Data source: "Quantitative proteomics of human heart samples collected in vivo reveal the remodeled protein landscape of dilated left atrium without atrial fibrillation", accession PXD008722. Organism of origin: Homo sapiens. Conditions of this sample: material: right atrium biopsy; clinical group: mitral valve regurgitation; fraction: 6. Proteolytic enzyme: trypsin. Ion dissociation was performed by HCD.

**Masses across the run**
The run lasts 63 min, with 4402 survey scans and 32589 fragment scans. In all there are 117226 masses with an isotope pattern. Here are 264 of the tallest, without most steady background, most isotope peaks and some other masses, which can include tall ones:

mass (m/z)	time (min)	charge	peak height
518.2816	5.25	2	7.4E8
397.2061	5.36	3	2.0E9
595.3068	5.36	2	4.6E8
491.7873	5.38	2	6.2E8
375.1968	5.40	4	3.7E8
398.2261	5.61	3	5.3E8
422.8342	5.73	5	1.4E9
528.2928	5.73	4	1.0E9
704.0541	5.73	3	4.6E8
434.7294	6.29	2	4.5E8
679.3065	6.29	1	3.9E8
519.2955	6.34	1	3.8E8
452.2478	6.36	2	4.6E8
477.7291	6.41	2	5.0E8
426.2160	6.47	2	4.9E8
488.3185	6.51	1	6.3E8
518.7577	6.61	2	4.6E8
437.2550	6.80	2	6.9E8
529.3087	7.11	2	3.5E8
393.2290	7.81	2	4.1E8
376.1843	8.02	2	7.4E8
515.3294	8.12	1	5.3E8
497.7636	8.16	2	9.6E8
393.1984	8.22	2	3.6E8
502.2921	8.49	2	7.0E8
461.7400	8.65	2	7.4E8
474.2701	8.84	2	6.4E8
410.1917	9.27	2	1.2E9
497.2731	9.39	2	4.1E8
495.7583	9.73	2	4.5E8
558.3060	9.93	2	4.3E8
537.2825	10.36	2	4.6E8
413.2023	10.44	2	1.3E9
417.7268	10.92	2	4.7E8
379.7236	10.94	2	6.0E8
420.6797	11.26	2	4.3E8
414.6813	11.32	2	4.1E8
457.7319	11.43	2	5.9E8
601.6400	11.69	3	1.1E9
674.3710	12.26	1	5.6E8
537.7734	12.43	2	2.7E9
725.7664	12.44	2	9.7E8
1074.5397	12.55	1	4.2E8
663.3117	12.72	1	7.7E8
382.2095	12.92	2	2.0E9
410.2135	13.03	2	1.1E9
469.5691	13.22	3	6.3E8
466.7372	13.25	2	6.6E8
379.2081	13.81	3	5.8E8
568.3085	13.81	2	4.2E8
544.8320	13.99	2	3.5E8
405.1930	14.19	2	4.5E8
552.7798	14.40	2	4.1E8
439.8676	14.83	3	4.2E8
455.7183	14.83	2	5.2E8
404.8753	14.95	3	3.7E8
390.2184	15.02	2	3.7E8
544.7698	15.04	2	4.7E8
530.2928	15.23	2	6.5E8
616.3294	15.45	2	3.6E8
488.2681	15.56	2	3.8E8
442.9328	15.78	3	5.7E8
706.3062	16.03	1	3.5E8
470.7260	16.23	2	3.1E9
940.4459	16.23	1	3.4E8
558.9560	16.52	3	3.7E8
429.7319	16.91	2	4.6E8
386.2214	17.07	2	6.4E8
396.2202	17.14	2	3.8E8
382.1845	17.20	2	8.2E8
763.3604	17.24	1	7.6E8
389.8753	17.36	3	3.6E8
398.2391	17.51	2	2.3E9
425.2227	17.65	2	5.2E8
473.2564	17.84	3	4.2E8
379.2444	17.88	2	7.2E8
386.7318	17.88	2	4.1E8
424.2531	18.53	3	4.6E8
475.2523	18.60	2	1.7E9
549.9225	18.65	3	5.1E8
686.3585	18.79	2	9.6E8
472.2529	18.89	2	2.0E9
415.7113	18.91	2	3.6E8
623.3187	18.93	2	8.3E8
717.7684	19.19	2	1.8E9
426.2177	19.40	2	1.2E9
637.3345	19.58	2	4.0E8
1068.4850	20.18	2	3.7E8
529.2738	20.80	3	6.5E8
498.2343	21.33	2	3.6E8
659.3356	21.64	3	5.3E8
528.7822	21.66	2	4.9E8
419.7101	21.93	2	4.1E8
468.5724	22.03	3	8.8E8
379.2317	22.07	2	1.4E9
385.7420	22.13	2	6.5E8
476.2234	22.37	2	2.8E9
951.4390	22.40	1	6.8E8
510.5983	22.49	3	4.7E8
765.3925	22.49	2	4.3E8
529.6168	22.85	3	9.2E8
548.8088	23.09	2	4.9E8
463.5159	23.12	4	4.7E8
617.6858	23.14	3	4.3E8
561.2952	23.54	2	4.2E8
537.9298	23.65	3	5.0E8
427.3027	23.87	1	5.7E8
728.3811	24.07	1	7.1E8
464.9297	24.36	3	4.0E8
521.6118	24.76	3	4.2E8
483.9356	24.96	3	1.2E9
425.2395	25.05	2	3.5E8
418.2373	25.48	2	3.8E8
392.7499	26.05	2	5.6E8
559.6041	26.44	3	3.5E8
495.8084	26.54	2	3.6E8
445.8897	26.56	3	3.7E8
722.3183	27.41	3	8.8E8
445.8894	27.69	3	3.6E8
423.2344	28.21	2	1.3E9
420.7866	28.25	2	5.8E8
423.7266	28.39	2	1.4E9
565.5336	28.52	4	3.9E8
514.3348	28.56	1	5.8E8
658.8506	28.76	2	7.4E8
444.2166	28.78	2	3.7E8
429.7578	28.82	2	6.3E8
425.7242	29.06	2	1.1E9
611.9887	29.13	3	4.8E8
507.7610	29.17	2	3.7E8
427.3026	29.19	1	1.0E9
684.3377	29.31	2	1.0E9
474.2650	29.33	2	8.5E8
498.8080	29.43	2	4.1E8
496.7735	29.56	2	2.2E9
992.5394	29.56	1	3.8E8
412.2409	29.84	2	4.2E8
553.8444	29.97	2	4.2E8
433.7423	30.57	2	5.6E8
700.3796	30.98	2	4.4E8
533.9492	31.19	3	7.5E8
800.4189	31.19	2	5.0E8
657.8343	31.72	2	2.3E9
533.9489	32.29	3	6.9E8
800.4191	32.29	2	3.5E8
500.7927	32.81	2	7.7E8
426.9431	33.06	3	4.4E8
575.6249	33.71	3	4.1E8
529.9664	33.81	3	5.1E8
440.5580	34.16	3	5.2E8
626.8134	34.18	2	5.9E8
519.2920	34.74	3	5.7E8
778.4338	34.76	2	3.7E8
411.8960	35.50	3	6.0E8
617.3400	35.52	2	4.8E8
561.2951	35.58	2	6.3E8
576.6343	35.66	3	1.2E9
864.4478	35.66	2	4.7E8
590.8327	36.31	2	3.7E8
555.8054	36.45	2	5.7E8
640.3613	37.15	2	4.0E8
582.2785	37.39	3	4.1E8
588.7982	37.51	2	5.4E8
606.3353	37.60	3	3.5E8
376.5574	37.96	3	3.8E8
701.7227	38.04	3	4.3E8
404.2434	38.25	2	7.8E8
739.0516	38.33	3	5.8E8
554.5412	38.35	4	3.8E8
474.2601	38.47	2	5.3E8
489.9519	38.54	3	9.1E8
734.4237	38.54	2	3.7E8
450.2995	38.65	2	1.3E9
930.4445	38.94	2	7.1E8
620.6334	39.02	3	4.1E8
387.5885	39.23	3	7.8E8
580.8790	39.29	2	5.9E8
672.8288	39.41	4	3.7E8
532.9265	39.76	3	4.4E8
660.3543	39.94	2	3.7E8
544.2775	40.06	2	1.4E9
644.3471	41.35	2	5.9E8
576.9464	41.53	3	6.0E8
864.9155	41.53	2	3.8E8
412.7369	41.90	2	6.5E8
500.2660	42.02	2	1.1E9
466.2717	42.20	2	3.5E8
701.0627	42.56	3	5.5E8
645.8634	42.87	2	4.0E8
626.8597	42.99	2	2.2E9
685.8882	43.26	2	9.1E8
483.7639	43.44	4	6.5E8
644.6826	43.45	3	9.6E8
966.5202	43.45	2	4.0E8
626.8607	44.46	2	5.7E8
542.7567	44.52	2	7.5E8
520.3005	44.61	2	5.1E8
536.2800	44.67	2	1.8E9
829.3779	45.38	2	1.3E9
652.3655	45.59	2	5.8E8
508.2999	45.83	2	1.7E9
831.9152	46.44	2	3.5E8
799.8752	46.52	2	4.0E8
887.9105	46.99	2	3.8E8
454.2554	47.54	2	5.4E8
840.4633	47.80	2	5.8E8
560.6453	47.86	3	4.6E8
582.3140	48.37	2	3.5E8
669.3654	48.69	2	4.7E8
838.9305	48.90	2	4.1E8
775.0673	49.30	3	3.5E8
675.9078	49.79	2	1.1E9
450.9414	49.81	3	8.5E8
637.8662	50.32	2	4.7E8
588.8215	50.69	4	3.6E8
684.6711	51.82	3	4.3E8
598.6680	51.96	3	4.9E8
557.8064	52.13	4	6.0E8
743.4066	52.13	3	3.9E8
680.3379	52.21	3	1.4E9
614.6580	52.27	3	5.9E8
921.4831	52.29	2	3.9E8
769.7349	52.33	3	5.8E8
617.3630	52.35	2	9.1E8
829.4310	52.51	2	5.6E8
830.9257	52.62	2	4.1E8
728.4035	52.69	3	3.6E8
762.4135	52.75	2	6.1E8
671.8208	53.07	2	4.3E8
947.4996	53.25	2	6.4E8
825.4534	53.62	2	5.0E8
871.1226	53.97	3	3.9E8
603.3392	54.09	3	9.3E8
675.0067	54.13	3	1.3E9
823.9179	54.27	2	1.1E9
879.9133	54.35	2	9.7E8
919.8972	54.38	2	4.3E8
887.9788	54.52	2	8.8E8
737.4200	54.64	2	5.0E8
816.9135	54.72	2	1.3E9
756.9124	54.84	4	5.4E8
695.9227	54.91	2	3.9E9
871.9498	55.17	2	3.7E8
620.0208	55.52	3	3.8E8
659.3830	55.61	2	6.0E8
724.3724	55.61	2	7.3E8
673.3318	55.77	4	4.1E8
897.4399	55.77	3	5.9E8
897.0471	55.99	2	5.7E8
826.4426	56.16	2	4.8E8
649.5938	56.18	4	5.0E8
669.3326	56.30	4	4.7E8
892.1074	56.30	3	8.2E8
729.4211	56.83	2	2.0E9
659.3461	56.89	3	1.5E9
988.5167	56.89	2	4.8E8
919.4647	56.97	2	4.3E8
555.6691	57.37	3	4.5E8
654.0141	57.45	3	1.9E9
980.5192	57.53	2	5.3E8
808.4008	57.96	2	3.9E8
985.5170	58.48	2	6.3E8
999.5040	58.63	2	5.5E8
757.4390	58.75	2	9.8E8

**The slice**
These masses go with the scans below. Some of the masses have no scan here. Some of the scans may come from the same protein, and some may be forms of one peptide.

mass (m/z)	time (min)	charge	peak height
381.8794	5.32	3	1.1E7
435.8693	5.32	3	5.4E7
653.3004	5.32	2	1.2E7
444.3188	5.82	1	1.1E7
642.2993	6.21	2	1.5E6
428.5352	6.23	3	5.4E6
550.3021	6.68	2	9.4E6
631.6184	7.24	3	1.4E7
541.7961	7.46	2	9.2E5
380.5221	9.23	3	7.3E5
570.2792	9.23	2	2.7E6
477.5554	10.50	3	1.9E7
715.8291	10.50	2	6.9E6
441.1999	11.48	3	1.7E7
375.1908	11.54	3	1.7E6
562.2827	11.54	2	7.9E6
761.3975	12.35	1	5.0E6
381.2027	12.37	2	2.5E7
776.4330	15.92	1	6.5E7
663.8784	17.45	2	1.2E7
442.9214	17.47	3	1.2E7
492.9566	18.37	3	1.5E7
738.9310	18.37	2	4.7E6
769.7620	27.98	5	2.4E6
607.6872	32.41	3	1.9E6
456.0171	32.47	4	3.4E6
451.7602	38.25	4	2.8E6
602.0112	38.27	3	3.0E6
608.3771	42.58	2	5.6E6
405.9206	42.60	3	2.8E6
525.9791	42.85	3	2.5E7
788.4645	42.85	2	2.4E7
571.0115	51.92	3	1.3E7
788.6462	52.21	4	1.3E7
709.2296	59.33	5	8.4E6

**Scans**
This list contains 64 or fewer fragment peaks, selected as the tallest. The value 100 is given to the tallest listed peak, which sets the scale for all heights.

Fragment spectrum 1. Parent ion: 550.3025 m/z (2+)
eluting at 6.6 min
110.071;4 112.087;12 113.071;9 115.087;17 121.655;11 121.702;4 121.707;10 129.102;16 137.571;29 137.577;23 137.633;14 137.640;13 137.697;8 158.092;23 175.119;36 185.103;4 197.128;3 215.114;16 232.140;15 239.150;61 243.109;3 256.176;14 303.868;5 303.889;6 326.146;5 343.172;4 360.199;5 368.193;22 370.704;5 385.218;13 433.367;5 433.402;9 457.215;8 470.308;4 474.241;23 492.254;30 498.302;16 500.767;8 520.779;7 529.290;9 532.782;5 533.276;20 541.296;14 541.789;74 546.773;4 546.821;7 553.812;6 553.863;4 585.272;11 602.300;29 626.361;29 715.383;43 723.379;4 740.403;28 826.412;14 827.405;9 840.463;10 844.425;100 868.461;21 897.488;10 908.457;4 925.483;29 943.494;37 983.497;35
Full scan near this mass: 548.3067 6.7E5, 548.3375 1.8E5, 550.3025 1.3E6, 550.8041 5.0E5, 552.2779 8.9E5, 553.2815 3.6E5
Peak labels: 175.119 [y1], 232.140 [y2], 360.199 [y3], 474.241 [y4], 602.300 [y5], 715.383 [y6], 844.425 [y7], 500.767 [y8^2], 256.176 [b2], 385.218 [b3], 498.302 [b4], 626.361 [b5], 740.403 [b6], 370.704 [b6^2], 868.461 [b7], 925.483 [b8], 158.092 [y1-NH3], 215.114 [y2-NH3], 343.172 [y3-NH3], 457.215 [y4-NH3], 585.272 [y5-NH3], 826.412 [y7-H2O], 827.405 [y7-NH3], 983.497 [y8-NH3], 492.254 [y8-NH3^2], 239.150 [b2-NH3], 368.193 [b3-NH3], 723.379 [b6-NH3], 908.457 [b8-NH3], 470.308 [a4], 840.463 [a7], 897.488 [a8], 541.296 [p-H2O^2], 541.789 [p-NH3^2], 243.109 [int QN], 112.087 [Imm-R-NH3]
Top candidate: VRELQNQGR [99%]
Source protein: Aminomethyltransferase, mitochondrial (AMT, P48728)

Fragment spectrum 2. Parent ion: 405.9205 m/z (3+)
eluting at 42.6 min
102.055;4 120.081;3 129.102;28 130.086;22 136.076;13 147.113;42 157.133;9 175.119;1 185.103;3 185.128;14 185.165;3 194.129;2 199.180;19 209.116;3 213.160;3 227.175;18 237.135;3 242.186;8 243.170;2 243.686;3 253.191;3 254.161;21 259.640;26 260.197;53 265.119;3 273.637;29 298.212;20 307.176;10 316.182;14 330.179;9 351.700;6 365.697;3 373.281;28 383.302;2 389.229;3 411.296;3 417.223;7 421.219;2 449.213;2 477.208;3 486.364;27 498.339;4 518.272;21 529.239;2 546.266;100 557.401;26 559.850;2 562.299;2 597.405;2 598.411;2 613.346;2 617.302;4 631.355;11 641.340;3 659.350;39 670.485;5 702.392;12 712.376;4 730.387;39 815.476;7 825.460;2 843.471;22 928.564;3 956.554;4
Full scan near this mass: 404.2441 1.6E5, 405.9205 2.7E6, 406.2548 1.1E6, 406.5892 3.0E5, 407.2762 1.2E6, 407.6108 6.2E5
Peak labels: 147.113 [y1], 260.197 [y2], 373.281 [y3], 486.364 [y4], 243.686 [y4^2], 557.401 [y5], 670.485 [y6], 559.850 [y9^2], 254.161 [b2], 417.223 [b3], 209.116 [b3^2], 546.266 [b4], 273.637 [b4^2], 659.350 [b5], 330.179 [b5^2], 730.387 [b6], 365.697 [b6^2], 843.471 [b7], 956.554 [b8], 129.102 [y1-H2O], 130.086 [y1-NH3], 242.186 [y2-H2O], 243.170 [y2-NH3], 237.135 [b2-NH3], 529.239 [b4-NH3], 641.340 [b5-H2O], 712.376 [b6-H2O], 825.460 [b7-H2O], 389.229 [a3], 518.272 [a4], 631.355 [a5], 702.392 [a6], 815.476 [a7], 928.564 [a8], 157.133 [int LA-CO], 185.128 [int LA], 199.180 [int LI-CO], 227.175 [int LI], 298.212 [int LAL], 411.296 [int LALI], 449.213 [int RYE], 562.299 [int RYEL], 102.055 [Imm-E], 136.076 [Imm-Y]
Top candidate: PRYELALILK [99%]
Source protein: Small ribosomal subunit protein bS6m (MRPS6, P82932)

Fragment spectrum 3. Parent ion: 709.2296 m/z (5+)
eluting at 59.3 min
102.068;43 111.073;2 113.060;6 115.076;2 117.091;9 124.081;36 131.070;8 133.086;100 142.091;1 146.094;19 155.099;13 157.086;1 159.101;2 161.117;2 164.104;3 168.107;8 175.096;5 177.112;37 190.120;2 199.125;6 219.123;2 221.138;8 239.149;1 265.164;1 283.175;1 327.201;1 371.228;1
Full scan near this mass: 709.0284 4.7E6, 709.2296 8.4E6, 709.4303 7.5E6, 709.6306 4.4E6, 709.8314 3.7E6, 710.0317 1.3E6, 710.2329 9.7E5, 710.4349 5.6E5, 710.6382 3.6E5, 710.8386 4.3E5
Peak labels: no ion series assigned
Top candidate: no reliable match

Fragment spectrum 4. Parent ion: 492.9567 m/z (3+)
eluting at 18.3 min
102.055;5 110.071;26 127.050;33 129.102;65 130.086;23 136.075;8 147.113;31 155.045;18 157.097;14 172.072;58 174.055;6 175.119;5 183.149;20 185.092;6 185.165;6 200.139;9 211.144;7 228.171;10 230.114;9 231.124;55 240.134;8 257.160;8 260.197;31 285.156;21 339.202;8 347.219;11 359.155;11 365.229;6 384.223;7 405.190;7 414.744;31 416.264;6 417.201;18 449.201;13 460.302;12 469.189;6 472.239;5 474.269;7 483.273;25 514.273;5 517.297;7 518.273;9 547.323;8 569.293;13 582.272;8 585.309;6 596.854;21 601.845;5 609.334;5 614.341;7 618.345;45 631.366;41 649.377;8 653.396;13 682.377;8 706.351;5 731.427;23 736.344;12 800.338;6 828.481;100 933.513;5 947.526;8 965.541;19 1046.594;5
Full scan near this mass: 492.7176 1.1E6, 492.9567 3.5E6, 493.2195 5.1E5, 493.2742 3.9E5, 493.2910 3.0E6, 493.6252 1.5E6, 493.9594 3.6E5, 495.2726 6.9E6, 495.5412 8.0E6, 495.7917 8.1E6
Peak labels: 147.113 [y1], 260.197 [y2], 517.297 [y4], 618.345 [y5], 731.427 [y6], 828.481 [y7], 414.744 [y7^2], 965.541 [y8], 483.273 [y8^2], 547.323 [y9^2], 596.854 [y10^2], 653.396 [y11^2], 172.072 [b2], 285.156 [b3], 384.223 [b4], 649.377 [b6], 609.334 [b11^2], 129.102 [y1-H2O], 130.086 [y1-NH3], 947.526 [y8-H2O], 474.269 [y8-H2O^2], 155.045 [b2-NH3], 631.366 [b6-H2O], 257.160 [a3], 183.149 [int PL-CO], 211.144 [int PL], 228.171 [int VK], 230.114 [int TQ], 359.155 [int TQE], 365.229 [int VKH], 472.239 [int LTQE], 569.293 [int PLTQE], 682.377 [int PLTQEL], 102.055 [Imm-E], 110.071 [Imm-H]
Top candidate: GNIVKHPLTQELK [99%]
Source protein: Small ribosomal subunit protein bS6m (MRPS6, P82932)

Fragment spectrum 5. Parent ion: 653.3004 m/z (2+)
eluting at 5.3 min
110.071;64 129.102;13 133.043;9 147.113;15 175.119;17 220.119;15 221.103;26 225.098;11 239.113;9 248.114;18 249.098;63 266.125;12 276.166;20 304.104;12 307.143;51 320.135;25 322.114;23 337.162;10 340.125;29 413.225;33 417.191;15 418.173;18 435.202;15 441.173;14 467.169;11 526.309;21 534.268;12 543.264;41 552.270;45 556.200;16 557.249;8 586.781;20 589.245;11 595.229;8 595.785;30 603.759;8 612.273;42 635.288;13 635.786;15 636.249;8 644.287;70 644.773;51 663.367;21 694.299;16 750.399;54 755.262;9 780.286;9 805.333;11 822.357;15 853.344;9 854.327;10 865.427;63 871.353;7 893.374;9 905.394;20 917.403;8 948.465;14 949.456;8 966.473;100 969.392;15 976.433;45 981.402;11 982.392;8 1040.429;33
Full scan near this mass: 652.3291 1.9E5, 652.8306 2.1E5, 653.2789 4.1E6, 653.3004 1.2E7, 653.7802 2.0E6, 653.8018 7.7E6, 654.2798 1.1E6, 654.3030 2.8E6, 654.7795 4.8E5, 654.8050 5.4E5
Peak labels: 175.119 [y1], 276.166 [y2], 413.225 [y3], 526.309 [y4], 663.367 [y5], 750.399 [y6], 865.427 [y7], 966.473 [y8], 552.270 [y9^2], 595.785 [y10^2], 340.125 [b3], 441.173 [b4], 556.200 [b5], 780.286 [b7], 893.374 [b8], 948.465 [y8-H2O], 543.264 [y9-H2O^2], 586.781 [y10-H2O^2], 221.103 [int HT-H2O], 225.098 [int SH], 239.113 [int HT], 110.071 [Imm-H]
Top candidate: DSHTDSHLHTR [99%]
Source protein: Aminomethyltransferase, mitochondrial (AMT, P48728)

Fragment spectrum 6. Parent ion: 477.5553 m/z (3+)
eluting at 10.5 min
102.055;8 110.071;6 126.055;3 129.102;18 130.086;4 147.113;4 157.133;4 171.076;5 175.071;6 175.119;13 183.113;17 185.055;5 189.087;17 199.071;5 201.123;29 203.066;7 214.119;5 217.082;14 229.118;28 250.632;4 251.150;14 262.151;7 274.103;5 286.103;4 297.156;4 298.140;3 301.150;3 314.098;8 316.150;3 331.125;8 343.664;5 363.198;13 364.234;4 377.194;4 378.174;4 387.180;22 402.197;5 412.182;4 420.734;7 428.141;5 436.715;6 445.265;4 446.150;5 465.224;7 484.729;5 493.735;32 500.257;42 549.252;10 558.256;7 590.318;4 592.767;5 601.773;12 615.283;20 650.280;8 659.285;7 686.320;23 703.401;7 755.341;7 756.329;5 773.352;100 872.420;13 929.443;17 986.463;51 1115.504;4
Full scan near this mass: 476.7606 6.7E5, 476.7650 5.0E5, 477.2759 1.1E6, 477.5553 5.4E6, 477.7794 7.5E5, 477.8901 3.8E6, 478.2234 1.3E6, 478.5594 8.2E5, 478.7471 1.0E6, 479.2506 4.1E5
Peak labels: 175.119 [y1], 262.151 [y2], 363.198 [y3], 500.257 [y4], 250.632 [y4^2], 615.283 [y5], 686.320 [y6], 343.664 [y6^2], 773.352 [y7], 387.180 [y7^2], 872.420 [y8], 436.715 [y8^2], 929.443 [y9], 465.224 [y9^2], 986.463 [y10], 493.735 [y10^2], 1115.504 [y11], 558.256 [y11^2], 601.773 [y12^2], 659.285 [y13^2], 229.118 [b2], 316.150 [b3], 755.341 [y7-H2O], 756.329 [y7-NH3], 378.174 [y7-H2O^2], 484.729 [y10-H2O^2], 549.252 [y11-H2O^2], 592.767 [y12-H2O^2], 650.280 [y13-H2O^2], 298.140 [b3-H2O], 201.123 [a2], 171.076 [int TS-H2O], 175.071 [int DS-CO], 185.055 [int DS-H2O], 189.087 [int TS], 199.071 [int SE-H2O], 203.066 [int DS], 214.119 [int GGV], 217.082 [int SE], 274.103 [int SEG], 301.150 [int GGVS], 331.125 [int SEGG], 102.055 [Imm-E], 110.071 [Imm-H]
Top candidate: IDSEGGVSAN(+0.98)HTSR [99%]
Source protein: Peroxisomal multifunctional enzyme type 2 (HSD17B4, P51659)

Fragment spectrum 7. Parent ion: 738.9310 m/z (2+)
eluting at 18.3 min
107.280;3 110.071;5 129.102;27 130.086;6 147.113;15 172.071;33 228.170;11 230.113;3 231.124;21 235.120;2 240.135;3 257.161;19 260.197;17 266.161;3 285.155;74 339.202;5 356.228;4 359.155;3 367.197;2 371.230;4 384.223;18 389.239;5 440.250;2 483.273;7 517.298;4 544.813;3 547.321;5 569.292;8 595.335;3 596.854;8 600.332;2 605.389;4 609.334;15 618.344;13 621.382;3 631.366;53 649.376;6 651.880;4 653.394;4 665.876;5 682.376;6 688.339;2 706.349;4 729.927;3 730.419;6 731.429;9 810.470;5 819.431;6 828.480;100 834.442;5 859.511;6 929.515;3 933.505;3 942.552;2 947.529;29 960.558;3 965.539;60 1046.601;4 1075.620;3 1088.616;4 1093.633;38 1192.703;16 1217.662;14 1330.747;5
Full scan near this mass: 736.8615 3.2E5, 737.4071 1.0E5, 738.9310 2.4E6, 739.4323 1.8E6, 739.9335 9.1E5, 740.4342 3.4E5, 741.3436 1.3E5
Same neutral mass as scan 4, in a different charge state and at about the same time. The peaks in common include scan 4's y5, y6, y7, y8, y8^2, y9^2, y10^2 and y11^2.
Peak labels: 147.113 [y1], 260.197 [y2], 389.239 [y3], 517.298 [y4], 618.344 [y5], 731.429 [y6], 828.480 [y7], 965.539 [y8], 483.273 [y8^2], 1093.633 [y9], 547.321 [y9^2], 1192.703 [y10], 596.854 [y10^2], 653.394 [y11^2], 172.071 [b2], 285.155 [b3], 384.223 [b4], 649.376 [b6], 859.511 [b8], 960.558 [b9], 1088.616 [b10], 544.813 [b10^2], 1217.662 [b11], 609.334 [b11^2], 1330.747 [b12], 665.876 [b12^2], 129.102 [y1-H2O], 130.086 [y1-NH3], 371.230 [y3-H2O], 600.332 [y5-H2O], 810.470 [y7-H2O], 947.529 [y8-H2O], 1075.620 [y9-H2O], 367.197 [b4-NH3], 631.366 [b6-H2O], 942.552 [b9-H2O], 257.161 [a3], 356.228 [a4], 621.382 [a6], 729.927 [p-H2O^2], 730.419 [p-NH3^2], 228.170 [int VK], 230.113 [int TQ], 235.120 [int HP], 266.161 [int KH], 359.155 [int TQE], 440.250 [int PLTQ], 569.292 [int PLTQE], 682.376 [int PLTQEL], 110.071 [Imm-H]
Top candidate: GNIVKHPLTQELK [99%]
Source protein: Small ribosomal subunit protein bS6m (MRPS6, P82932)

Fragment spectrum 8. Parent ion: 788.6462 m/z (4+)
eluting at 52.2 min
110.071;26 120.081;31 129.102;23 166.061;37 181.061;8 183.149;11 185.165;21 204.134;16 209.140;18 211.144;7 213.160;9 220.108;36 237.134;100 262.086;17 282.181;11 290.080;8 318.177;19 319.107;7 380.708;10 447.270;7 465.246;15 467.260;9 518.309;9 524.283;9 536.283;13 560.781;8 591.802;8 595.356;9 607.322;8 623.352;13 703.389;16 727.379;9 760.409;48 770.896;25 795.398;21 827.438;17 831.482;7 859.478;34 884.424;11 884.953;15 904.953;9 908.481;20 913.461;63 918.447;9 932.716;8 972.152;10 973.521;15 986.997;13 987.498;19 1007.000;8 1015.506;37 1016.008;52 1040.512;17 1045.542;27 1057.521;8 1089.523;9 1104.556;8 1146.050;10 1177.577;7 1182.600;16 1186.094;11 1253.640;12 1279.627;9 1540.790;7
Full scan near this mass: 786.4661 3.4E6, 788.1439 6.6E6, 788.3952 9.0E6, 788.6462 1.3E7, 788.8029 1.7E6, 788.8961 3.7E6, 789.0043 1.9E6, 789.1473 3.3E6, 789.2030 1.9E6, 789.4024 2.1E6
Peak labels: 204.134 [y2], 318.177 [y3], 465.246 [y4], 536.283 [y5], 607.322 [y6], 795.398 [y8], 908.481 [y9], 1045.542 [y10], 1182.600 [y11], 591.802 [y11^2], 1253.640 [y12], 727.379 [y14^2], 1540.790 [y15], 770.896 [y15^2], 827.438 [y16^2], 884.953 [y17^2], 913.461 [y18^2], 986.997 [y19^2], 1015.506 [y20^2], 1146.050 [y22^2], 237.134 [b2], 447.270 [b4], 518.309 [b5], 703.389 [b7], 760.409 [b8], 380.708 [b8^2], 859.478 [b9], 973.521 [b10], 560.781 [b11^2], 1177.577 [b12], 129.102 [y1-H2O], 904.953 [y18-NH3^2], 1007.000 [y20-NH3^2], 209.140 [a2], 831.482 [a9], 183.149 [int PL-CO], 211.144 [int PL], 262.086 [int NM(+15.99)], 282.181 [int PLA], 319.107 [int NM(+15.99)G], 467.260 [int PLAGQ], 524.283 [int PLAGQG], 110.071 [Imm-H], 120.081 [Imm-F], 987.498 [y19^2 13C], 1016.008 [y20^2 13C]
Top candidate: VHPLAGQGVNM(+15.99)GFGDISSLAHHLSTAAFNGK picked at isotope +2 [99%]
Source protein: Ubiquinone biosynthesis monooxygenase COQ6, mitochondrial (COQ6, Q9Y2Z9)

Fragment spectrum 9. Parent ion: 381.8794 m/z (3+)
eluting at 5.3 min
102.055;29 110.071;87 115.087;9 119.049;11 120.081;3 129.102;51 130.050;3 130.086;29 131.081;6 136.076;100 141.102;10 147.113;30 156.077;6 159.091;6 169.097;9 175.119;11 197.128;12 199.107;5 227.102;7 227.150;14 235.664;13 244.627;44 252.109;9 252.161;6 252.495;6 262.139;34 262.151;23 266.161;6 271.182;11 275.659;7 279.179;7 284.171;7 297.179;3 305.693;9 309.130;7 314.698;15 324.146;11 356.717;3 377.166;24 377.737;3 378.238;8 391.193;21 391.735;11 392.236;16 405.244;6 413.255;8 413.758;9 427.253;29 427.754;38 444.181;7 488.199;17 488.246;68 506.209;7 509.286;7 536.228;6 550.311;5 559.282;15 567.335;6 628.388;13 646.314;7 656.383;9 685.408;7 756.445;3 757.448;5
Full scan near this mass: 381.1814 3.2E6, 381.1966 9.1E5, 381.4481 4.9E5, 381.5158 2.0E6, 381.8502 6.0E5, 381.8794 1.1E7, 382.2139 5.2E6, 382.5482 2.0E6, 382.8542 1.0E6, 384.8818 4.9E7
Peak labels: 175.119 [y1], 262.151 [y2], 391.193 [y3], 488.246 [y4], 244.627 [y4^2], 559.282 [y5], 646.314 [y6], 656.383 [b6], 567.335 [b5-H2O], 284.171 [b5-H2O^2], 628.388 [a6], 102.055 [Imm-E]
Top candidate: KRNVSAPESR [99%]
Source protein: Large ribosomal subunit protein mL44 (MRPL44, Q9H9J2)

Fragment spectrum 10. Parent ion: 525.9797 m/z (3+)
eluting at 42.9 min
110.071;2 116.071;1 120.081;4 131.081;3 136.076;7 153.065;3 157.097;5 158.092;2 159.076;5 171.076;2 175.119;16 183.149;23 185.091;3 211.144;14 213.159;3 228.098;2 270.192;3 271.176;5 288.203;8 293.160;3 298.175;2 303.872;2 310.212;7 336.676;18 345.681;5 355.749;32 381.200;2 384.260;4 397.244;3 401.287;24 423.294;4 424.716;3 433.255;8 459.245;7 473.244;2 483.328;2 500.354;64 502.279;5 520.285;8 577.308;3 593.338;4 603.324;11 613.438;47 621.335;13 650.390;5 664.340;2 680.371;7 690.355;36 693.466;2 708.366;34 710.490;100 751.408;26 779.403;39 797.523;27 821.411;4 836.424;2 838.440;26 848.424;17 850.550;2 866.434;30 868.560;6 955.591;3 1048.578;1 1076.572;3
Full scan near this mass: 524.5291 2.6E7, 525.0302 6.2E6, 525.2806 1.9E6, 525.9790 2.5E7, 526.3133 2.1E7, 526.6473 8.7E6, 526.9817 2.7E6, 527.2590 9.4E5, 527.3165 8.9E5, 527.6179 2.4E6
Peak labels: 175.119 [y1], 288.203 [y2], 401.287 [y3], 500.354 [y4], 613.438 [y5], 710.490 [y6], 355.749 [y6^2], 797.523 [y7], 868.560 [y8], 955.591 [y9], 270.192 [b2], 433.255 [b3], 520.285 [b4], 621.335 [b5], 708.366 [b6], 779.403 [b7], 866.434 [b8], 1076.572 [b10], 158.092 [y1-NH3], 271.176 [y2-NH3], 384.260 [y3-NH3], 483.328 [y4-NH3], 693.466 [y6-NH3], 850.550 [y8-H2O], 502.279 [b4-H2O], 603.324 [b5-H2O], 690.355 [b6-H2O], 345.681 [b6-H2O^2], 381.200 [b7-H2O^2], 848.424 [b8-H2O], 424.716 [b8-H2O^2], 473.244 [b9-H2O^2], 593.338 [a5], 680.371 [a6], 751.408 [a7], 838.440 [a8], 1048.578 [a10], 131.081 [int SA-CO], 157.097 [int SP-CO], 159.076 [int SA], 183.149 [int PL-CO], 185.091 [int SP], 211.144 [int PL], 213.159 [int LV], 298.175 [int SPL], 310.212 [int PLV], 397.244 [int SPLV], 423.294 [int PLVL], 136.076 [Imm-Y]
Top candidate: RLYSTSASPLVLLR [99%]
Source protein: Ubiquinone biosynthesis monooxygenase COQ6, mitochondrial (COQ6, Q9Y2Z9)

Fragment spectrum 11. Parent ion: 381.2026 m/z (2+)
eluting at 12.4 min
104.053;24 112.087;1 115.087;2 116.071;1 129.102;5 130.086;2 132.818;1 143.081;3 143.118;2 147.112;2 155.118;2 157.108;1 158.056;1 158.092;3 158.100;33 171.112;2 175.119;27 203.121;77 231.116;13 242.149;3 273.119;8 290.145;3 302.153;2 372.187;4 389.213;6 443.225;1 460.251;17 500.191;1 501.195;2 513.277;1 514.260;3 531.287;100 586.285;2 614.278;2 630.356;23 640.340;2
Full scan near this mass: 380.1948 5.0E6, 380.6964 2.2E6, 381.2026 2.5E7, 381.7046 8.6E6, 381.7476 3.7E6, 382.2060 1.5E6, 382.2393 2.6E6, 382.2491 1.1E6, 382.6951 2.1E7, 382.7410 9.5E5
Peak labels: 175.119 [y1], 290.145 [y2], 389.213 [y3], 460.251 [y4], 531.287 [y5], 630.356 [y6], 231.116 [b2], 302.153 [b3], 157.108 [y1-H2O], 158.092 [y1-NH3], 273.119 [y2-NH3], 372.187 [y3-NH3], 443.225 [y4-NH3], 513.277 [y5-H2O], 514.260 [y5-NH3], 203.121 [a2], 115.087 [int AA-CO], 143.081 [int AA], 143.118 [int VA-CO], 171.112 [int VA], 242.149 [int VAA], 104.053 [Imm-M], 112.087 [Imm-R-NH3]
Top candidate: MVAAVDR [99%]
Source protein: Myosin light chain kinase 3 (MYLK3, Q32MK0)

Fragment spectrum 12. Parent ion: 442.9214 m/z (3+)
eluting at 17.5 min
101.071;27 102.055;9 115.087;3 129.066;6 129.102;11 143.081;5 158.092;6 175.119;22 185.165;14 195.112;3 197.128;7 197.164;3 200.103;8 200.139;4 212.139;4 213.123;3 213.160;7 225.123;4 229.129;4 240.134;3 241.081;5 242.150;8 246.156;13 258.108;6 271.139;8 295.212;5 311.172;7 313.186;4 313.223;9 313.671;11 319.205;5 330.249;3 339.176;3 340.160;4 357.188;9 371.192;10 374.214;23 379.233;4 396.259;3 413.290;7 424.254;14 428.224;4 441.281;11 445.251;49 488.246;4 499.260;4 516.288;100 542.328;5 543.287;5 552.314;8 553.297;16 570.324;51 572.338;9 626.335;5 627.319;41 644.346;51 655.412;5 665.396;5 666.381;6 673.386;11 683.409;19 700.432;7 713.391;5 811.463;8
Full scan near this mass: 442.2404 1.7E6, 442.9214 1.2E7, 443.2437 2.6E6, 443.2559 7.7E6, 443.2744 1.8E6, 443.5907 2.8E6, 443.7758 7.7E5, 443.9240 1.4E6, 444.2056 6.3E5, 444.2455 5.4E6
Peak labels: 175.119 [y1], 246.156 [y2], 374.214 [y3], 445.251 [y4], 516.288 [y5], 644.346 [y6], 200.139 [b2], 313.223 [b3], 441.281 [b4], 570.324 [b5], 683.409 [b6], 811.463 [b7], 158.092 [y1-NH3], 229.129 [y2-NH3], 357.188 [y3-NH3], 428.224 [y4-NH3], 499.260 [y5-NH3], 627.319 [y6-NH3], 295.212 [b3-H2O], 424.254 [b4-NH3], 212.139 [b4-H2O^2], 552.314 [b5-H2O], 553.297 [b5-NH3], 665.396 [b6-H2O], 666.381 [b6-NH3], 542.328 [a5], 655.412 [a6], 115.087 [int AA-CO], 143.081 [int AA], 200.103 [int QA], 242.150 [int LQ], 258.108 [int QE], 271.139 [int QAA], 313.186 [int ALQ], 371.192 [int LQE], 101.071 [Imm-Q], 102.055 [Imm-E]
Top candidate: KALQELQAAQAR [99%]
Source protein: KN motif and ankyrin repeat domain-containing protein 2 (KANK2, Q63ZY3)

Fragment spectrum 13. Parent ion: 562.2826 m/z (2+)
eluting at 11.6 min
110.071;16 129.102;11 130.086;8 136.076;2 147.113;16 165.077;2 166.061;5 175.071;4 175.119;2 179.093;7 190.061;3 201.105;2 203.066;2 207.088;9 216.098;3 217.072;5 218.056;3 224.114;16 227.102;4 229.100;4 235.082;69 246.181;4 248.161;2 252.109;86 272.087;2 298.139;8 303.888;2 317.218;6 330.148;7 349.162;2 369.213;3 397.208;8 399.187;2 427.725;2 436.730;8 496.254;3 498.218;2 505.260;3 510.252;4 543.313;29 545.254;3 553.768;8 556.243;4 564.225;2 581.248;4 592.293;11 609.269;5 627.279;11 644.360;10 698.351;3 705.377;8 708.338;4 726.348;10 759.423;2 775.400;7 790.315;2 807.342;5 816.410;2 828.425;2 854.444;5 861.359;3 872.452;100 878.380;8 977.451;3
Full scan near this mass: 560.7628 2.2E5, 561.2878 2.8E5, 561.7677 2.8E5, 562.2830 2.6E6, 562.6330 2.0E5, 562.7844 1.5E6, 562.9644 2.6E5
Peak labels: 147.113 [y1], 246.181 [y2], 317.218 [y3], 543.313 [y5], 644.360 [y6], 775.400 [y7], 872.452 [y8], 436.730 [y8^2], 505.260 [y9^2], 252.109 [b2], 349.162 [b3], 581.248 [b5], 807.342 [b7], 878.380 [b8], 977.451 [b9], 129.102 [y1-H2O], 130.086 [y1-NH3], 854.444 [y8-H2O], 427.725 [y8-H2O^2], 496.254 [y9-H2O^2], 235.082 [b2-NH3], 564.225 [b5-NH3], 790.315 [b7-NH3], 861.359 [b8-NH3], 224.114 [a2], 553.768 [p-NH3^2], 201.105 [int PM-CO], 227.102 [int PE], 229.100 [int PM], 298.139 [int PEA], 330.148 [int PMT], 397.208 [int PEAV], 399.187 [int TPEA], 556.243 [int PMTPE], 627.279 [int PMTPEA], 110.071 [Imm-H]
Top candidate: NHPMTPEAVK [99%]
Source protein: Peroxisomal multifunctional enzyme type 2 (HSD17B4, P51659)

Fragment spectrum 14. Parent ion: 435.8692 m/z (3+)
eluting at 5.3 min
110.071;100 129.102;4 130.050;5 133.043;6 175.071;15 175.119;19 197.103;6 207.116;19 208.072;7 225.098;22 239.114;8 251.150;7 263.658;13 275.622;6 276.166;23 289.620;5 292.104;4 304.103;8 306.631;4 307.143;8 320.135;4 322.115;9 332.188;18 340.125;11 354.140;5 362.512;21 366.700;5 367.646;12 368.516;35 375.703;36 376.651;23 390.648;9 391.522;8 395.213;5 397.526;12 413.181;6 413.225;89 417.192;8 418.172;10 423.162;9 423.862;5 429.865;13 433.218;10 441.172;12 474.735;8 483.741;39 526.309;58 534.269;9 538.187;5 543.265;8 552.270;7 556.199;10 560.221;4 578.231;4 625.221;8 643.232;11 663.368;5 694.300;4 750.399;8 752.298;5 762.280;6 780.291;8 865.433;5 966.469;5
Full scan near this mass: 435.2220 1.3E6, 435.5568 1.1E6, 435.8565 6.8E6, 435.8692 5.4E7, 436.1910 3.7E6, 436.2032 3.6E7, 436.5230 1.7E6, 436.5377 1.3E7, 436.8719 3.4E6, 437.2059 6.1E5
The same neutral mass as scan 5, in a different charge state and at about the same time. Shared peaks include that scan's y2, y3, y4, y5, y6, y7, y8 and y9^2.
Peak labels: 175.119 [y1], 276.166 [y2], 413.225 [y3], 207.116 [y3^2], 526.309 [y4], 263.658 [y4^2], 663.368 [y5], 332.188 [y5^2], 750.399 [y6], 375.703 [y6^2], 865.433 [y7], 433.218 [y7^2], 966.469 [y8], 483.741 [y8^2], 552.270 [y9^2], 368.516 [y9^3], 397.526 [y10^3], 340.125 [b3], 441.172 [b4], 556.199 [b5], 643.232 [b6], 780.291 [b7], 390.648 [b7^2], 395.213 [y3-H2O], 366.700 [y6-H2O^2], 474.735 [y8-H2O^2], 543.265 [y9-H2O^2], 423.162 [b4-H2O], 538.187 [b5-H2O], 625.221 [b6-H2O], 762.280 [b7-H2O], 175.071 [a2], 413.181 [a4], 752.298 [a7], 429.865 [p-H2O^3], 197.103 [int SH-CO], 225.098 [int SH], 239.114 [int HT], 251.150 [int HL], 354.140 [int HTD], 110.071 [Imm-H]
Top candidate: DSHTDSHLHTR [99%]
Source protein: Aminomethyltransferase, mitochondrial (AMT, P48728)

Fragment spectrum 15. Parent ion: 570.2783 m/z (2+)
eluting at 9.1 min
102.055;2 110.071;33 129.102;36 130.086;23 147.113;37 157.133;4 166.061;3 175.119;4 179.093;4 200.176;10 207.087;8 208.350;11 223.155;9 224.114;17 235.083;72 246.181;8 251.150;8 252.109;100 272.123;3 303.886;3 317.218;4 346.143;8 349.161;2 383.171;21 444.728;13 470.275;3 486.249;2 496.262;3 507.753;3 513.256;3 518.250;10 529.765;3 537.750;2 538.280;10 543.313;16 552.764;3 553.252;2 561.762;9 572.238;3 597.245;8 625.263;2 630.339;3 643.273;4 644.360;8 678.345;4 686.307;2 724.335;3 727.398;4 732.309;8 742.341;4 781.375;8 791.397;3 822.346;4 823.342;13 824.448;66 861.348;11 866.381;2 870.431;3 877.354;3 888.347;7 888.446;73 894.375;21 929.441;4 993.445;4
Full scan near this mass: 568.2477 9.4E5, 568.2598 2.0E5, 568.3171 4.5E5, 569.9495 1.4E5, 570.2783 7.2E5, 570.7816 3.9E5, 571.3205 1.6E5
Relative to scan 13, this peptide measures about 15.99 Da heavier. Shared peaks include scan 13's b2, b3, y1, y2, y3, y5 and y6. Shifted by that mass: that scan's b5 to 597.245, b7 to 823.342, b8 to 894.375, b9 to 993.445, y7 to 791.397.
Peak labels: 147.113 [y1], 246.181 [y2], 317.218 [y3], 543.313 [y5], 644.360 [y6], 791.397 [y7], 888.446 [y8], 444.728 [y8^2], 513.256 [y9^2], 252.109 [b2], 349.161 [b3], 597.245 [b5], 823.342 [b7], 894.375 [b8], 993.445 [b9], 129.102 [y1-H2O], 130.086 [y1-NH3], 727.398 [y7-CH4SO], 824.448 [y8-CH4SO], 870.431 [y8-H2O], 235.083 [b2-NH3], 877.354 [b8-NH3], 929.441 [b9-CH4SO], 224.114 [a2], 866.381 [a8], 538.280 [p-CH4SO^2], 561.762 [p-NH3^2], 346.143 [int PM(+15.99)T], 572.238 [int PM(+15.99)TPE], 643.273 [int PM(+15.99)TPEA], 102.055 [Imm-E], 110.071 [Imm-H]
Top candidate: NHPM(+15.99)TPEAVK [99%]
Source protein: Peroxisomal multifunctional enzyme type 2 (HSD17B4, P51659)

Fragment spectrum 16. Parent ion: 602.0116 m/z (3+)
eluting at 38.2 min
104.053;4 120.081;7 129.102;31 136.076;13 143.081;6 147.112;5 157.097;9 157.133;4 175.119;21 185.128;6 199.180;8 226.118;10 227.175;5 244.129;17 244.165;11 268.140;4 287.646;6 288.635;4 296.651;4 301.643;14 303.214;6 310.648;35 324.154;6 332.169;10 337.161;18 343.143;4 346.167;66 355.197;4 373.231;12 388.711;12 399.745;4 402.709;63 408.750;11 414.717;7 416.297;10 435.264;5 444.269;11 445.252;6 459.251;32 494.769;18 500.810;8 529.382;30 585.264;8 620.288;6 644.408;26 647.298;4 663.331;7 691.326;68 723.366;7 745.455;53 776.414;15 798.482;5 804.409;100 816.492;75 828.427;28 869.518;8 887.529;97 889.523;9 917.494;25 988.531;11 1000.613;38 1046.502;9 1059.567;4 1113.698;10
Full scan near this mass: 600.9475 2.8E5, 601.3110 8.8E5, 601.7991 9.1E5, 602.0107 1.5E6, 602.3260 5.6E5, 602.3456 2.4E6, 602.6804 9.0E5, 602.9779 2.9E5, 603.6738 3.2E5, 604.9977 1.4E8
Peak labels: 175.119 [y1], 303.214 [y2], 416.297 [y3], 529.382 [y4], 644.408 [y5], 745.455 [y6], 373.231 [y6^2], 816.492 [y7], 408.750 [y7^2], 887.529 [y8], 444.269 [y8^2], 1000.613 [y9], 500.810 [y9^2], 1113.698 [y10], 268.140 [b2], 620.288 [b5], 310.648 [b5^2], 691.326 [b6], 346.167 [b6^2], 804.409 [b7], 402.709 [b7^2], 917.494 [b8], 459.251 [b8^2], 988.531 [b9], 494.769 [b9^2], 1059.567 [b10], 798.482 [y7-H2O], 399.745 [y7-H2O^2], 869.518 [y8-H2O], 435.264 [y8-H2O^2], 301.643 [b5-H2O^2], 337.161 [b6-H2O^2], 663.331 [a6], 776.414 [a7], 143.081 [int AA], 157.133 [int AL-CO], 185.128 [int AL], 199.180 [int LL-CO], 226.118 [int AAT-H2O], 227.175 [int LL], 244.129 [int AAT]
Top candidate: (-17.03)-QRHNTALLAATDLLKR [99%]
Source protein: Ubiquinone biosynthesis monooxygenase COQ6, mitochondrial (COQ6, Q9Y2Z9)

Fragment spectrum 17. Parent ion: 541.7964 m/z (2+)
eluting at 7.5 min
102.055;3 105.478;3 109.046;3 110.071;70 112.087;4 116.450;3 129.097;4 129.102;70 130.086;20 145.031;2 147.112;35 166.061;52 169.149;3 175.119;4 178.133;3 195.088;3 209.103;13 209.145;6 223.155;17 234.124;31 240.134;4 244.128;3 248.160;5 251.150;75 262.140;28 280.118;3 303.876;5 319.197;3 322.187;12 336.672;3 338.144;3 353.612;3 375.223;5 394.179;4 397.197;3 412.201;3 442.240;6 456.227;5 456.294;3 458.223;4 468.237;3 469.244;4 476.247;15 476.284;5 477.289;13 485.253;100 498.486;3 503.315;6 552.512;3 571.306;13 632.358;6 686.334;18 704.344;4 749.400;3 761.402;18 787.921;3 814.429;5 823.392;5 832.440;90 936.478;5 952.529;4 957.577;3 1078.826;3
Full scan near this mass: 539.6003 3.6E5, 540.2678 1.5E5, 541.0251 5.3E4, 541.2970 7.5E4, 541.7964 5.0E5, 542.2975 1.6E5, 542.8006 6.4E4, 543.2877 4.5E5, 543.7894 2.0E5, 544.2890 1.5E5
Peak labels: 147.112 [y1], 262.140 [y2], 375.223 [y3], 503.315 [y4], 632.358 [y5], 761.402 [y6], 832.440 [y7], 485.253 [y8^2], 251.150 [b2], 322.187 [b3], 936.478 [b8], 129.102 [y1-H2O], 130.086 [y1-NH3], 244.128 [y2-H2O], 814.429 [y7-H2O], 476.247 [y8-H2O^2], 223.155 [a2], 209.103 [int HA], 338.144 [int HAE], 458.223 [int AEEK], 102.055 [Imm-E], 110.071 [Imm-H]
Top candidate: IHAEEKLDK [99%]
Source protein: Transforming acidic coiled-coil-containing protein 1 (TACC1, O75410)

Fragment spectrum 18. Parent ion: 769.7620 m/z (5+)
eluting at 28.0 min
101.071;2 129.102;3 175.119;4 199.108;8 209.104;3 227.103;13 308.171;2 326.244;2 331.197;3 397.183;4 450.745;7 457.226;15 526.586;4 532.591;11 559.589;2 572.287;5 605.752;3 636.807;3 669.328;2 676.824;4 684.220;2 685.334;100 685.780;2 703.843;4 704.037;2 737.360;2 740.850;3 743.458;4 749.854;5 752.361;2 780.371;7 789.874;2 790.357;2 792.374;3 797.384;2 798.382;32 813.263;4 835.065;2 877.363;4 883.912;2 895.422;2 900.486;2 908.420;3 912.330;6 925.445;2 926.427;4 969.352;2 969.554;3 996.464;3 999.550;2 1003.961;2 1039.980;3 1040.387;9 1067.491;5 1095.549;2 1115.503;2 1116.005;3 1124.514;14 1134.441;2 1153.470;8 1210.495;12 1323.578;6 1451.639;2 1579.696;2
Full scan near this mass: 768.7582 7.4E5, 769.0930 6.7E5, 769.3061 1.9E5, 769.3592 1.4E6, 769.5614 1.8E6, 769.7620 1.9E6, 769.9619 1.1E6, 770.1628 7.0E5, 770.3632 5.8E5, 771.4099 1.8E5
Peak labels: 175.119 [y1], 900.486 [y8], 450.745 [y8^2], 572.287 [y10^2], 636.807 [y11^2], 685.334 [y12^2], 457.226 [y12^3], 749.854 [y13^2], 798.382 [y14^2], 532.591 [y14^3], 883.912 [y16^2], 996.464 [y19^2], 1039.980 [y20^2], 684.220 [b6], 813.263 [b7], 912.330 [b8], 969.352 [b9], 1040.387 [b10], 1153.470 [b11], 1210.495 [b12], 605.752 [b12^2], 1323.578 [b13], 1451.639 [b14], 1579.696 [b15], 790.357 [b15^2], 926.427 [b18^2], 1067.491 [b22^2], 1124.514 [b23^2], 676.824 [y12-NH3^2], 740.850 [y13-H2O^2], 789.874 [y14-NH3^2], 1115.503 [b23-H2O^2], 1116.005 [b23-NH3^2], 199.108 [int PE-CO], 227.103 [int PE], 397.183 [int PGAGN], 101.071 [Imm-Q]
Top candidate: SDDNDHEVGALGLQQGKSPGAGNPEPEQDC(+57.02)AARAPVR picked at isotope +2 [99%]
Source protein: Myosin light chain kinase 3 (MYLK3, Q32MK0)

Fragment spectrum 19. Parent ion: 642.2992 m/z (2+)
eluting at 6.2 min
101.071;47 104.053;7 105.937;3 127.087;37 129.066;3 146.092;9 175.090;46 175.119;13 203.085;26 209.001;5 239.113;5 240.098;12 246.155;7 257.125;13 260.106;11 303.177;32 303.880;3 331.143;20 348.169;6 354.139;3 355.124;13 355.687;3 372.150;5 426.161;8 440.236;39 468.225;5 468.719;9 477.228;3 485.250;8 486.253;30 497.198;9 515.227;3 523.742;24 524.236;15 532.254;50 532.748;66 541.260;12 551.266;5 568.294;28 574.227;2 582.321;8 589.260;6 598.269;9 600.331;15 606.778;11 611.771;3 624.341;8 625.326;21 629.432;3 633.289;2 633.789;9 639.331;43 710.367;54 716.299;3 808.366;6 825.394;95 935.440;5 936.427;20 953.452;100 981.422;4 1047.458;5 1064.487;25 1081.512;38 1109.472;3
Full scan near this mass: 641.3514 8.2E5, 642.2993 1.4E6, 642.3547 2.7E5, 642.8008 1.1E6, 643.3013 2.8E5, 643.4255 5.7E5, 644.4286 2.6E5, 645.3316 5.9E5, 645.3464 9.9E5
Peak labels: 175.119 [y1], 246.155 [y2], 303.177 [y3], 440.236 [y4], 568.294 [y5], 639.331 [y6], 710.367 [y7], 355.687 [y7^2], 825.394 [y8], 953.452 [y9], 477.228 [y9^2], 1081.512 [y10], 541.260 [y10^2], 606.778 [y11^2], 203.085 [b2], 331.143 [b3], 574.227 [b5], 716.299 [b7], 981.422 [b9], 1109.472 [b11], 551.266 [y5-NH3], 808.366 [y8-NH3], 935.440 [y9-H2O], 936.427 [y9-NH3], 468.225 [y9-H2O^2], 468.719 [y9-NH3^2], 1064.487 [y10-NH3], 532.254 [y10-H2O^2], 532.748 [y10-NH3^2], 598.269 [y11-NH3^2], 175.090 [a2], 633.289 [p-H2O^2], 633.789 [p-NH3^2], 129.066 [int GA], 257.125 [int QQ], 260.106 [int MQ], 372.150 [int QQD], 101.071 [Imm-Q], 104.053 [Imm-M]
Top candidate: AMQQDAAQHGAR [99%]
Source protein: Myosin light chain kinase 3 (MYLK3, Q32MK0)

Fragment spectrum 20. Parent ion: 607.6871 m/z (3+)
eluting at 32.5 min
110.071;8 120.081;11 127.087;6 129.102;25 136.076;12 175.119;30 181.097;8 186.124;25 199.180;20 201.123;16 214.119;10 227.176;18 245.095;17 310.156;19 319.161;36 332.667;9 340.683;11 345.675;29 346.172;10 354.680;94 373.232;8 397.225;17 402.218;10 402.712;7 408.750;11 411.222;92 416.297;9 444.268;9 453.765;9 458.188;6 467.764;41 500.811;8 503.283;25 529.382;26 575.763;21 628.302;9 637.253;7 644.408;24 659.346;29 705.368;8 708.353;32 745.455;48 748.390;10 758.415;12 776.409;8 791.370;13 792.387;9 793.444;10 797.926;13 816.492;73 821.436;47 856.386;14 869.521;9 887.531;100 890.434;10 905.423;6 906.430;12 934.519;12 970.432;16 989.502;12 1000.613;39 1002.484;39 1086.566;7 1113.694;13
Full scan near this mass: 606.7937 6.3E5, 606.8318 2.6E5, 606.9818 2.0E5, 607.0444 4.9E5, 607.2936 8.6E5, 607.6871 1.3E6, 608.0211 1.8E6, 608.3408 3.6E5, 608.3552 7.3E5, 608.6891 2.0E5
Against scan 16, this peptide measures about 17.03 Da heavier. The peaks in common include that scan's y6^2, y7, y7^2, y8, y8^2, y9, y9^2 and y10. Shifted by that mass, divided by the ion's charge: that scan's b5^2 to 319.161, b6 to 708.353, b6^2 to 354.680, b7 to 821.436, b7^2 to 411.222.
Peak labels: 175.119 [y1], 416.297 [y3], 529.382 [y4], 644.408 [y5], 745.455 [y6], 373.232 [y6^2], 816.492 [y7], 408.750 [y7^2], 887.531 [y8], 444.268 [y8^2], 1000.613 [y9], 500.811 [y9^2], 1113.694 [y10], 319.161 [b5^2], 708.353 [b6], 354.680 [b6^2], 821.436 [b7], 411.222 [b7^2], 934.519 [b8], 467.764 [b8^2], 503.283 [b9^2], 869.521 [y8-H2O], 310.156 [b5-H2O^2], 345.675 [b6-H2O^2], 402.218 [b7-H2O^2], 402.712 [b7-NH3^2], 793.444 [a7], 199.180 [int LL-CO], 227.176 [int LL], 110.071 [Imm-H]
Top candidate: QRHNTALLAATDLLKR [99%]
Source protein: Ubiquinone biosynthesis monooxygenase COQ6, mitochondrial (COQ6, Q9Y2Z9)

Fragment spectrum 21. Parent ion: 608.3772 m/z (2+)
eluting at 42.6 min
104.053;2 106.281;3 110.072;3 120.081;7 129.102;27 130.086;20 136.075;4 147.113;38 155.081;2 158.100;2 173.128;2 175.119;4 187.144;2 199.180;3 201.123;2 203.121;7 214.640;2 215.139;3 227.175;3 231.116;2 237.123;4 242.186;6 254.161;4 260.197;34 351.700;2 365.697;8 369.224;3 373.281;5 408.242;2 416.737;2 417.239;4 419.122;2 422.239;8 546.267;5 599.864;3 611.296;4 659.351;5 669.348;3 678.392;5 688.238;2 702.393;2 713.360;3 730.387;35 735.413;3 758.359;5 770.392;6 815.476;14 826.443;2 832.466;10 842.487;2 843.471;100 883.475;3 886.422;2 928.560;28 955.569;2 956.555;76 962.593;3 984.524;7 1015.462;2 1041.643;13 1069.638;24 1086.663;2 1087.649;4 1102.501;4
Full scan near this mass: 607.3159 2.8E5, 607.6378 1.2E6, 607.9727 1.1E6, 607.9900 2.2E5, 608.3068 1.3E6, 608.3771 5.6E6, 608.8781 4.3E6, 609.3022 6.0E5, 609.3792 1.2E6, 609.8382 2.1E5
Same neutral mass as scan 2, at another charge and at about the same time. Shared peaks include scan 2's b5, b6, b6^2, b7, b8, y1, y2 and y3.
Peak labels: 147.113 [y1], 260.197 [y2], 373.281 [y3], 962.593 [y8], 254.161 [b2], 546.267 [b4], 659.351 [b5], 730.387 [b6], 365.697 [b6^2], 843.471 [b7], 422.239 [b7^2], 956.555 [b8], 1069.638 [b9], 129.102 [y1-H2O], 130.086 [y1-NH3], 242.186 [y2-H2O], 713.360 [b6-NH3], 826.443 [b7-NH3], 702.393 [a6], 815.476 [a7], 928.560 [a8], 1041.643 [a9], 599.864 [p-NH3^2], 199.180 [int LI-CO], 227.175 [int LI], 136.075 [Imm-Y]
Top candidate: PRYELALILK [99%]
Source protein: Small ribosomal subunit protein bS6m (MRPS6, P82932)
Probably co-isolated: C(+57.02)EEWTIAVPGPPHSLK (3+), giving 419.122 [b3], 678.392 [y6], 735.413 [y7], 832.466 [y8]

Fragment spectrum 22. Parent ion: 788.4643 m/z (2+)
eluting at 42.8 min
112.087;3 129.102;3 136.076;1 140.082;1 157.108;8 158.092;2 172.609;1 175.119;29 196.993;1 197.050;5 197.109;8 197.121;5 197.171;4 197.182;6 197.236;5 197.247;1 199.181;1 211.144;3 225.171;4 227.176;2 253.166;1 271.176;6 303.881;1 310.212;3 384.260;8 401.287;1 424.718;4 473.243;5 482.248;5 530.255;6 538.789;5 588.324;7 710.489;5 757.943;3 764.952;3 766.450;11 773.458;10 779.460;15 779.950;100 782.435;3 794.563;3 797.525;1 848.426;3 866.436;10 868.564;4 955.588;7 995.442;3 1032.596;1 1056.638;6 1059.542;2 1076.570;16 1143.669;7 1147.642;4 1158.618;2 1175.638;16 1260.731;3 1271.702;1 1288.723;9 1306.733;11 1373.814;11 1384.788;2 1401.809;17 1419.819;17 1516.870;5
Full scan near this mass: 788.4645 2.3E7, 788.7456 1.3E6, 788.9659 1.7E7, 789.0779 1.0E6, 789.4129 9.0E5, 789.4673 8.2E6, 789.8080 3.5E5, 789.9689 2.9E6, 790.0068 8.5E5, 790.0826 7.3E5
Same neutral mass as scan 10, at another charge and at about the same time. Recurring here: scan 10's b8, b10, y1, y3, y6, y7, y8 and y9.
Peak labels: 175.119 [y1], 401.287 [y3], 710.489 [y6], 797.525 [y7], 868.564 [y8], 955.588 [y9], 1056.638 [y10], 1143.669 [y11], 1306.733 [y12], 1419.819 [y13], 866.436 [b8], 482.248 [b9^2], 1076.570 [b10], 538.789 [b10^2], 1175.638 [b11], 588.324 [b11^2], 1288.723 [b12], 1401.809 [b13], 157.108 [y1-H2O], 158.092 [y1-NH3], 271.176 [y2-NH3], 384.260 [y3-NH3], 253.166 [b2-NH3], 848.426 [b8-H2O], 424.718 [b8-H2O^2], 473.243 [b9-H2O^2], 1059.542 [b10-NH3], 1158.618 [b11-NH3], 1271.702 [b12-NH3], 1384.788 [b13-NH3], 1147.642 [a11], 1260.731 [a12], 1373.814 [a13], 779.460 [p-H2O^2], 779.950 [p-NH3^2], 199.181 [int LL-CO], 211.144 [int PL], 227.176 [int LL], 310.212 [int PLV], 112.087 [Imm-R-NH3], 136.076 [Imm-Y]
Top candidate: RLYSTSASPLVLLR [99%]
Source protein: Ubiquinone biosynthesis monooxygenase COQ6, mitochondrial (COQ6, Q9Y2Z9)

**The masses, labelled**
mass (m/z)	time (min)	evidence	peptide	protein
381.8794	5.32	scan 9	KRNVSAPESR	MRPL44
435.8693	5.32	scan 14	DSHTDSHLHTR	AMT
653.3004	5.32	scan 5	DSHTDSHLHTR	AMT
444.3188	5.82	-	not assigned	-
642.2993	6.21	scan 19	AMQQDAAQHGAR	MYLK3
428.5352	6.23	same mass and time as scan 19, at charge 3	AMQQDAAQHGAR	MYLK3
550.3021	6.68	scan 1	VRELQNQGR	AMT
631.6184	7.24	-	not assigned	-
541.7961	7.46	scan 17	IHAEEKLDK	TACC1
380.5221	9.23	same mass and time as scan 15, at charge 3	NHPM(+15.99)TPEAVK	HSD17B4
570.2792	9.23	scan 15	NHPM(+15.99)TPEAVK	HSD17B4
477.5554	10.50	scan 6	IDSEGGVSAN(+0.98)HTSR	HSD17B4
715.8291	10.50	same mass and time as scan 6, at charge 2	IDSEGGVSAN(+0.98)HTSR	HSD17B4
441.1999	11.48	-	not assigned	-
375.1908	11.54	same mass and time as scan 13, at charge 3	NHPMTPEAVK	HSD17B4
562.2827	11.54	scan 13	NHPMTPEAVK	HSD17B4
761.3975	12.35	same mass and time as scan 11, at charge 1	MVAAVDR	MYLK3
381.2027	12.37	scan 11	MVAAVDR	MYLK3
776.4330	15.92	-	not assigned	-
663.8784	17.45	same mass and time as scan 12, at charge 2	KALQELQAAQAR	KANK2
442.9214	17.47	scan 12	KALQELQAAQAR	KANK2
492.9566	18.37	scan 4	GNIVKHPLTQELK	MRPS6
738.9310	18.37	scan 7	GNIVKHPLTQELK	MRPS6
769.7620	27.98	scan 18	SDDNDHEVGALGLQQGKSPGAGNPEPEQDC(+57.02)AARAPVR picked at isotope +2	MYLK3
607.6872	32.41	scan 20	QRHNTALLAATDLLKR	COQ6
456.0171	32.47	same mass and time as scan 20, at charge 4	QRHNTALLAATDLLKR	COQ6
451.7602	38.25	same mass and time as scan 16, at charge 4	(-17.03)-QRHNTALLAATDLLKR	COQ6
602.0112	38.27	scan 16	(-17.03)-QRHNTALLAATDLLKR	COQ6
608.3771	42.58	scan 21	PRYELALILK	MRPS6
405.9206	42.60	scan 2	PRYELALILK	MRPS6
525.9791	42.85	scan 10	RLYSTSASPLVLLR	COQ6
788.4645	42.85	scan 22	RLYSTSASPLVLLR	COQ6
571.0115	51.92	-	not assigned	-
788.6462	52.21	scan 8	VHPLAGQGVNM(+15.99)GFGDISSLAHHLSTAAFNGK picked at isotope +2	COQ6
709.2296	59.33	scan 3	not assigned	-

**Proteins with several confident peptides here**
- Scans 1, 5 and 14: 2 peptides of Aminomethyltransferase, mitochondrial (AMT, P48728). These scans cover residues 63-73 and 160-168 of its 403 residues.
- Scans 2, 4, 7 and 21: 2 peptides of Small ribosomal subunit protein bS6m (MRPS6, P82932). These scans cover residues 2-11 and 91-103 of its 125 residues.
- Scans 6, 13 and 15: 2 peptides of Peroxisomal multifunctional enzyme type 2 (HSD17B4, P51659). These scans cover residues 261-270 and 302-315 of its 736 residues.
- Scans 8, 10, 16, 20 and 22: 3 peptides of Ubiquinone biosynthesis monooxygenase COQ6, mitochondrial (COQ6, Q9Y2Z9). These scans cover residues 371-401 and 417-445 of its 468 residues.
- Scans 11, 18 and 19: 3 peptides of Myosin light chain kinase 3 (MYLK3, Q32MK0). These scans cover residues 99-110, 117-123 and 433-469 of its 819 residues.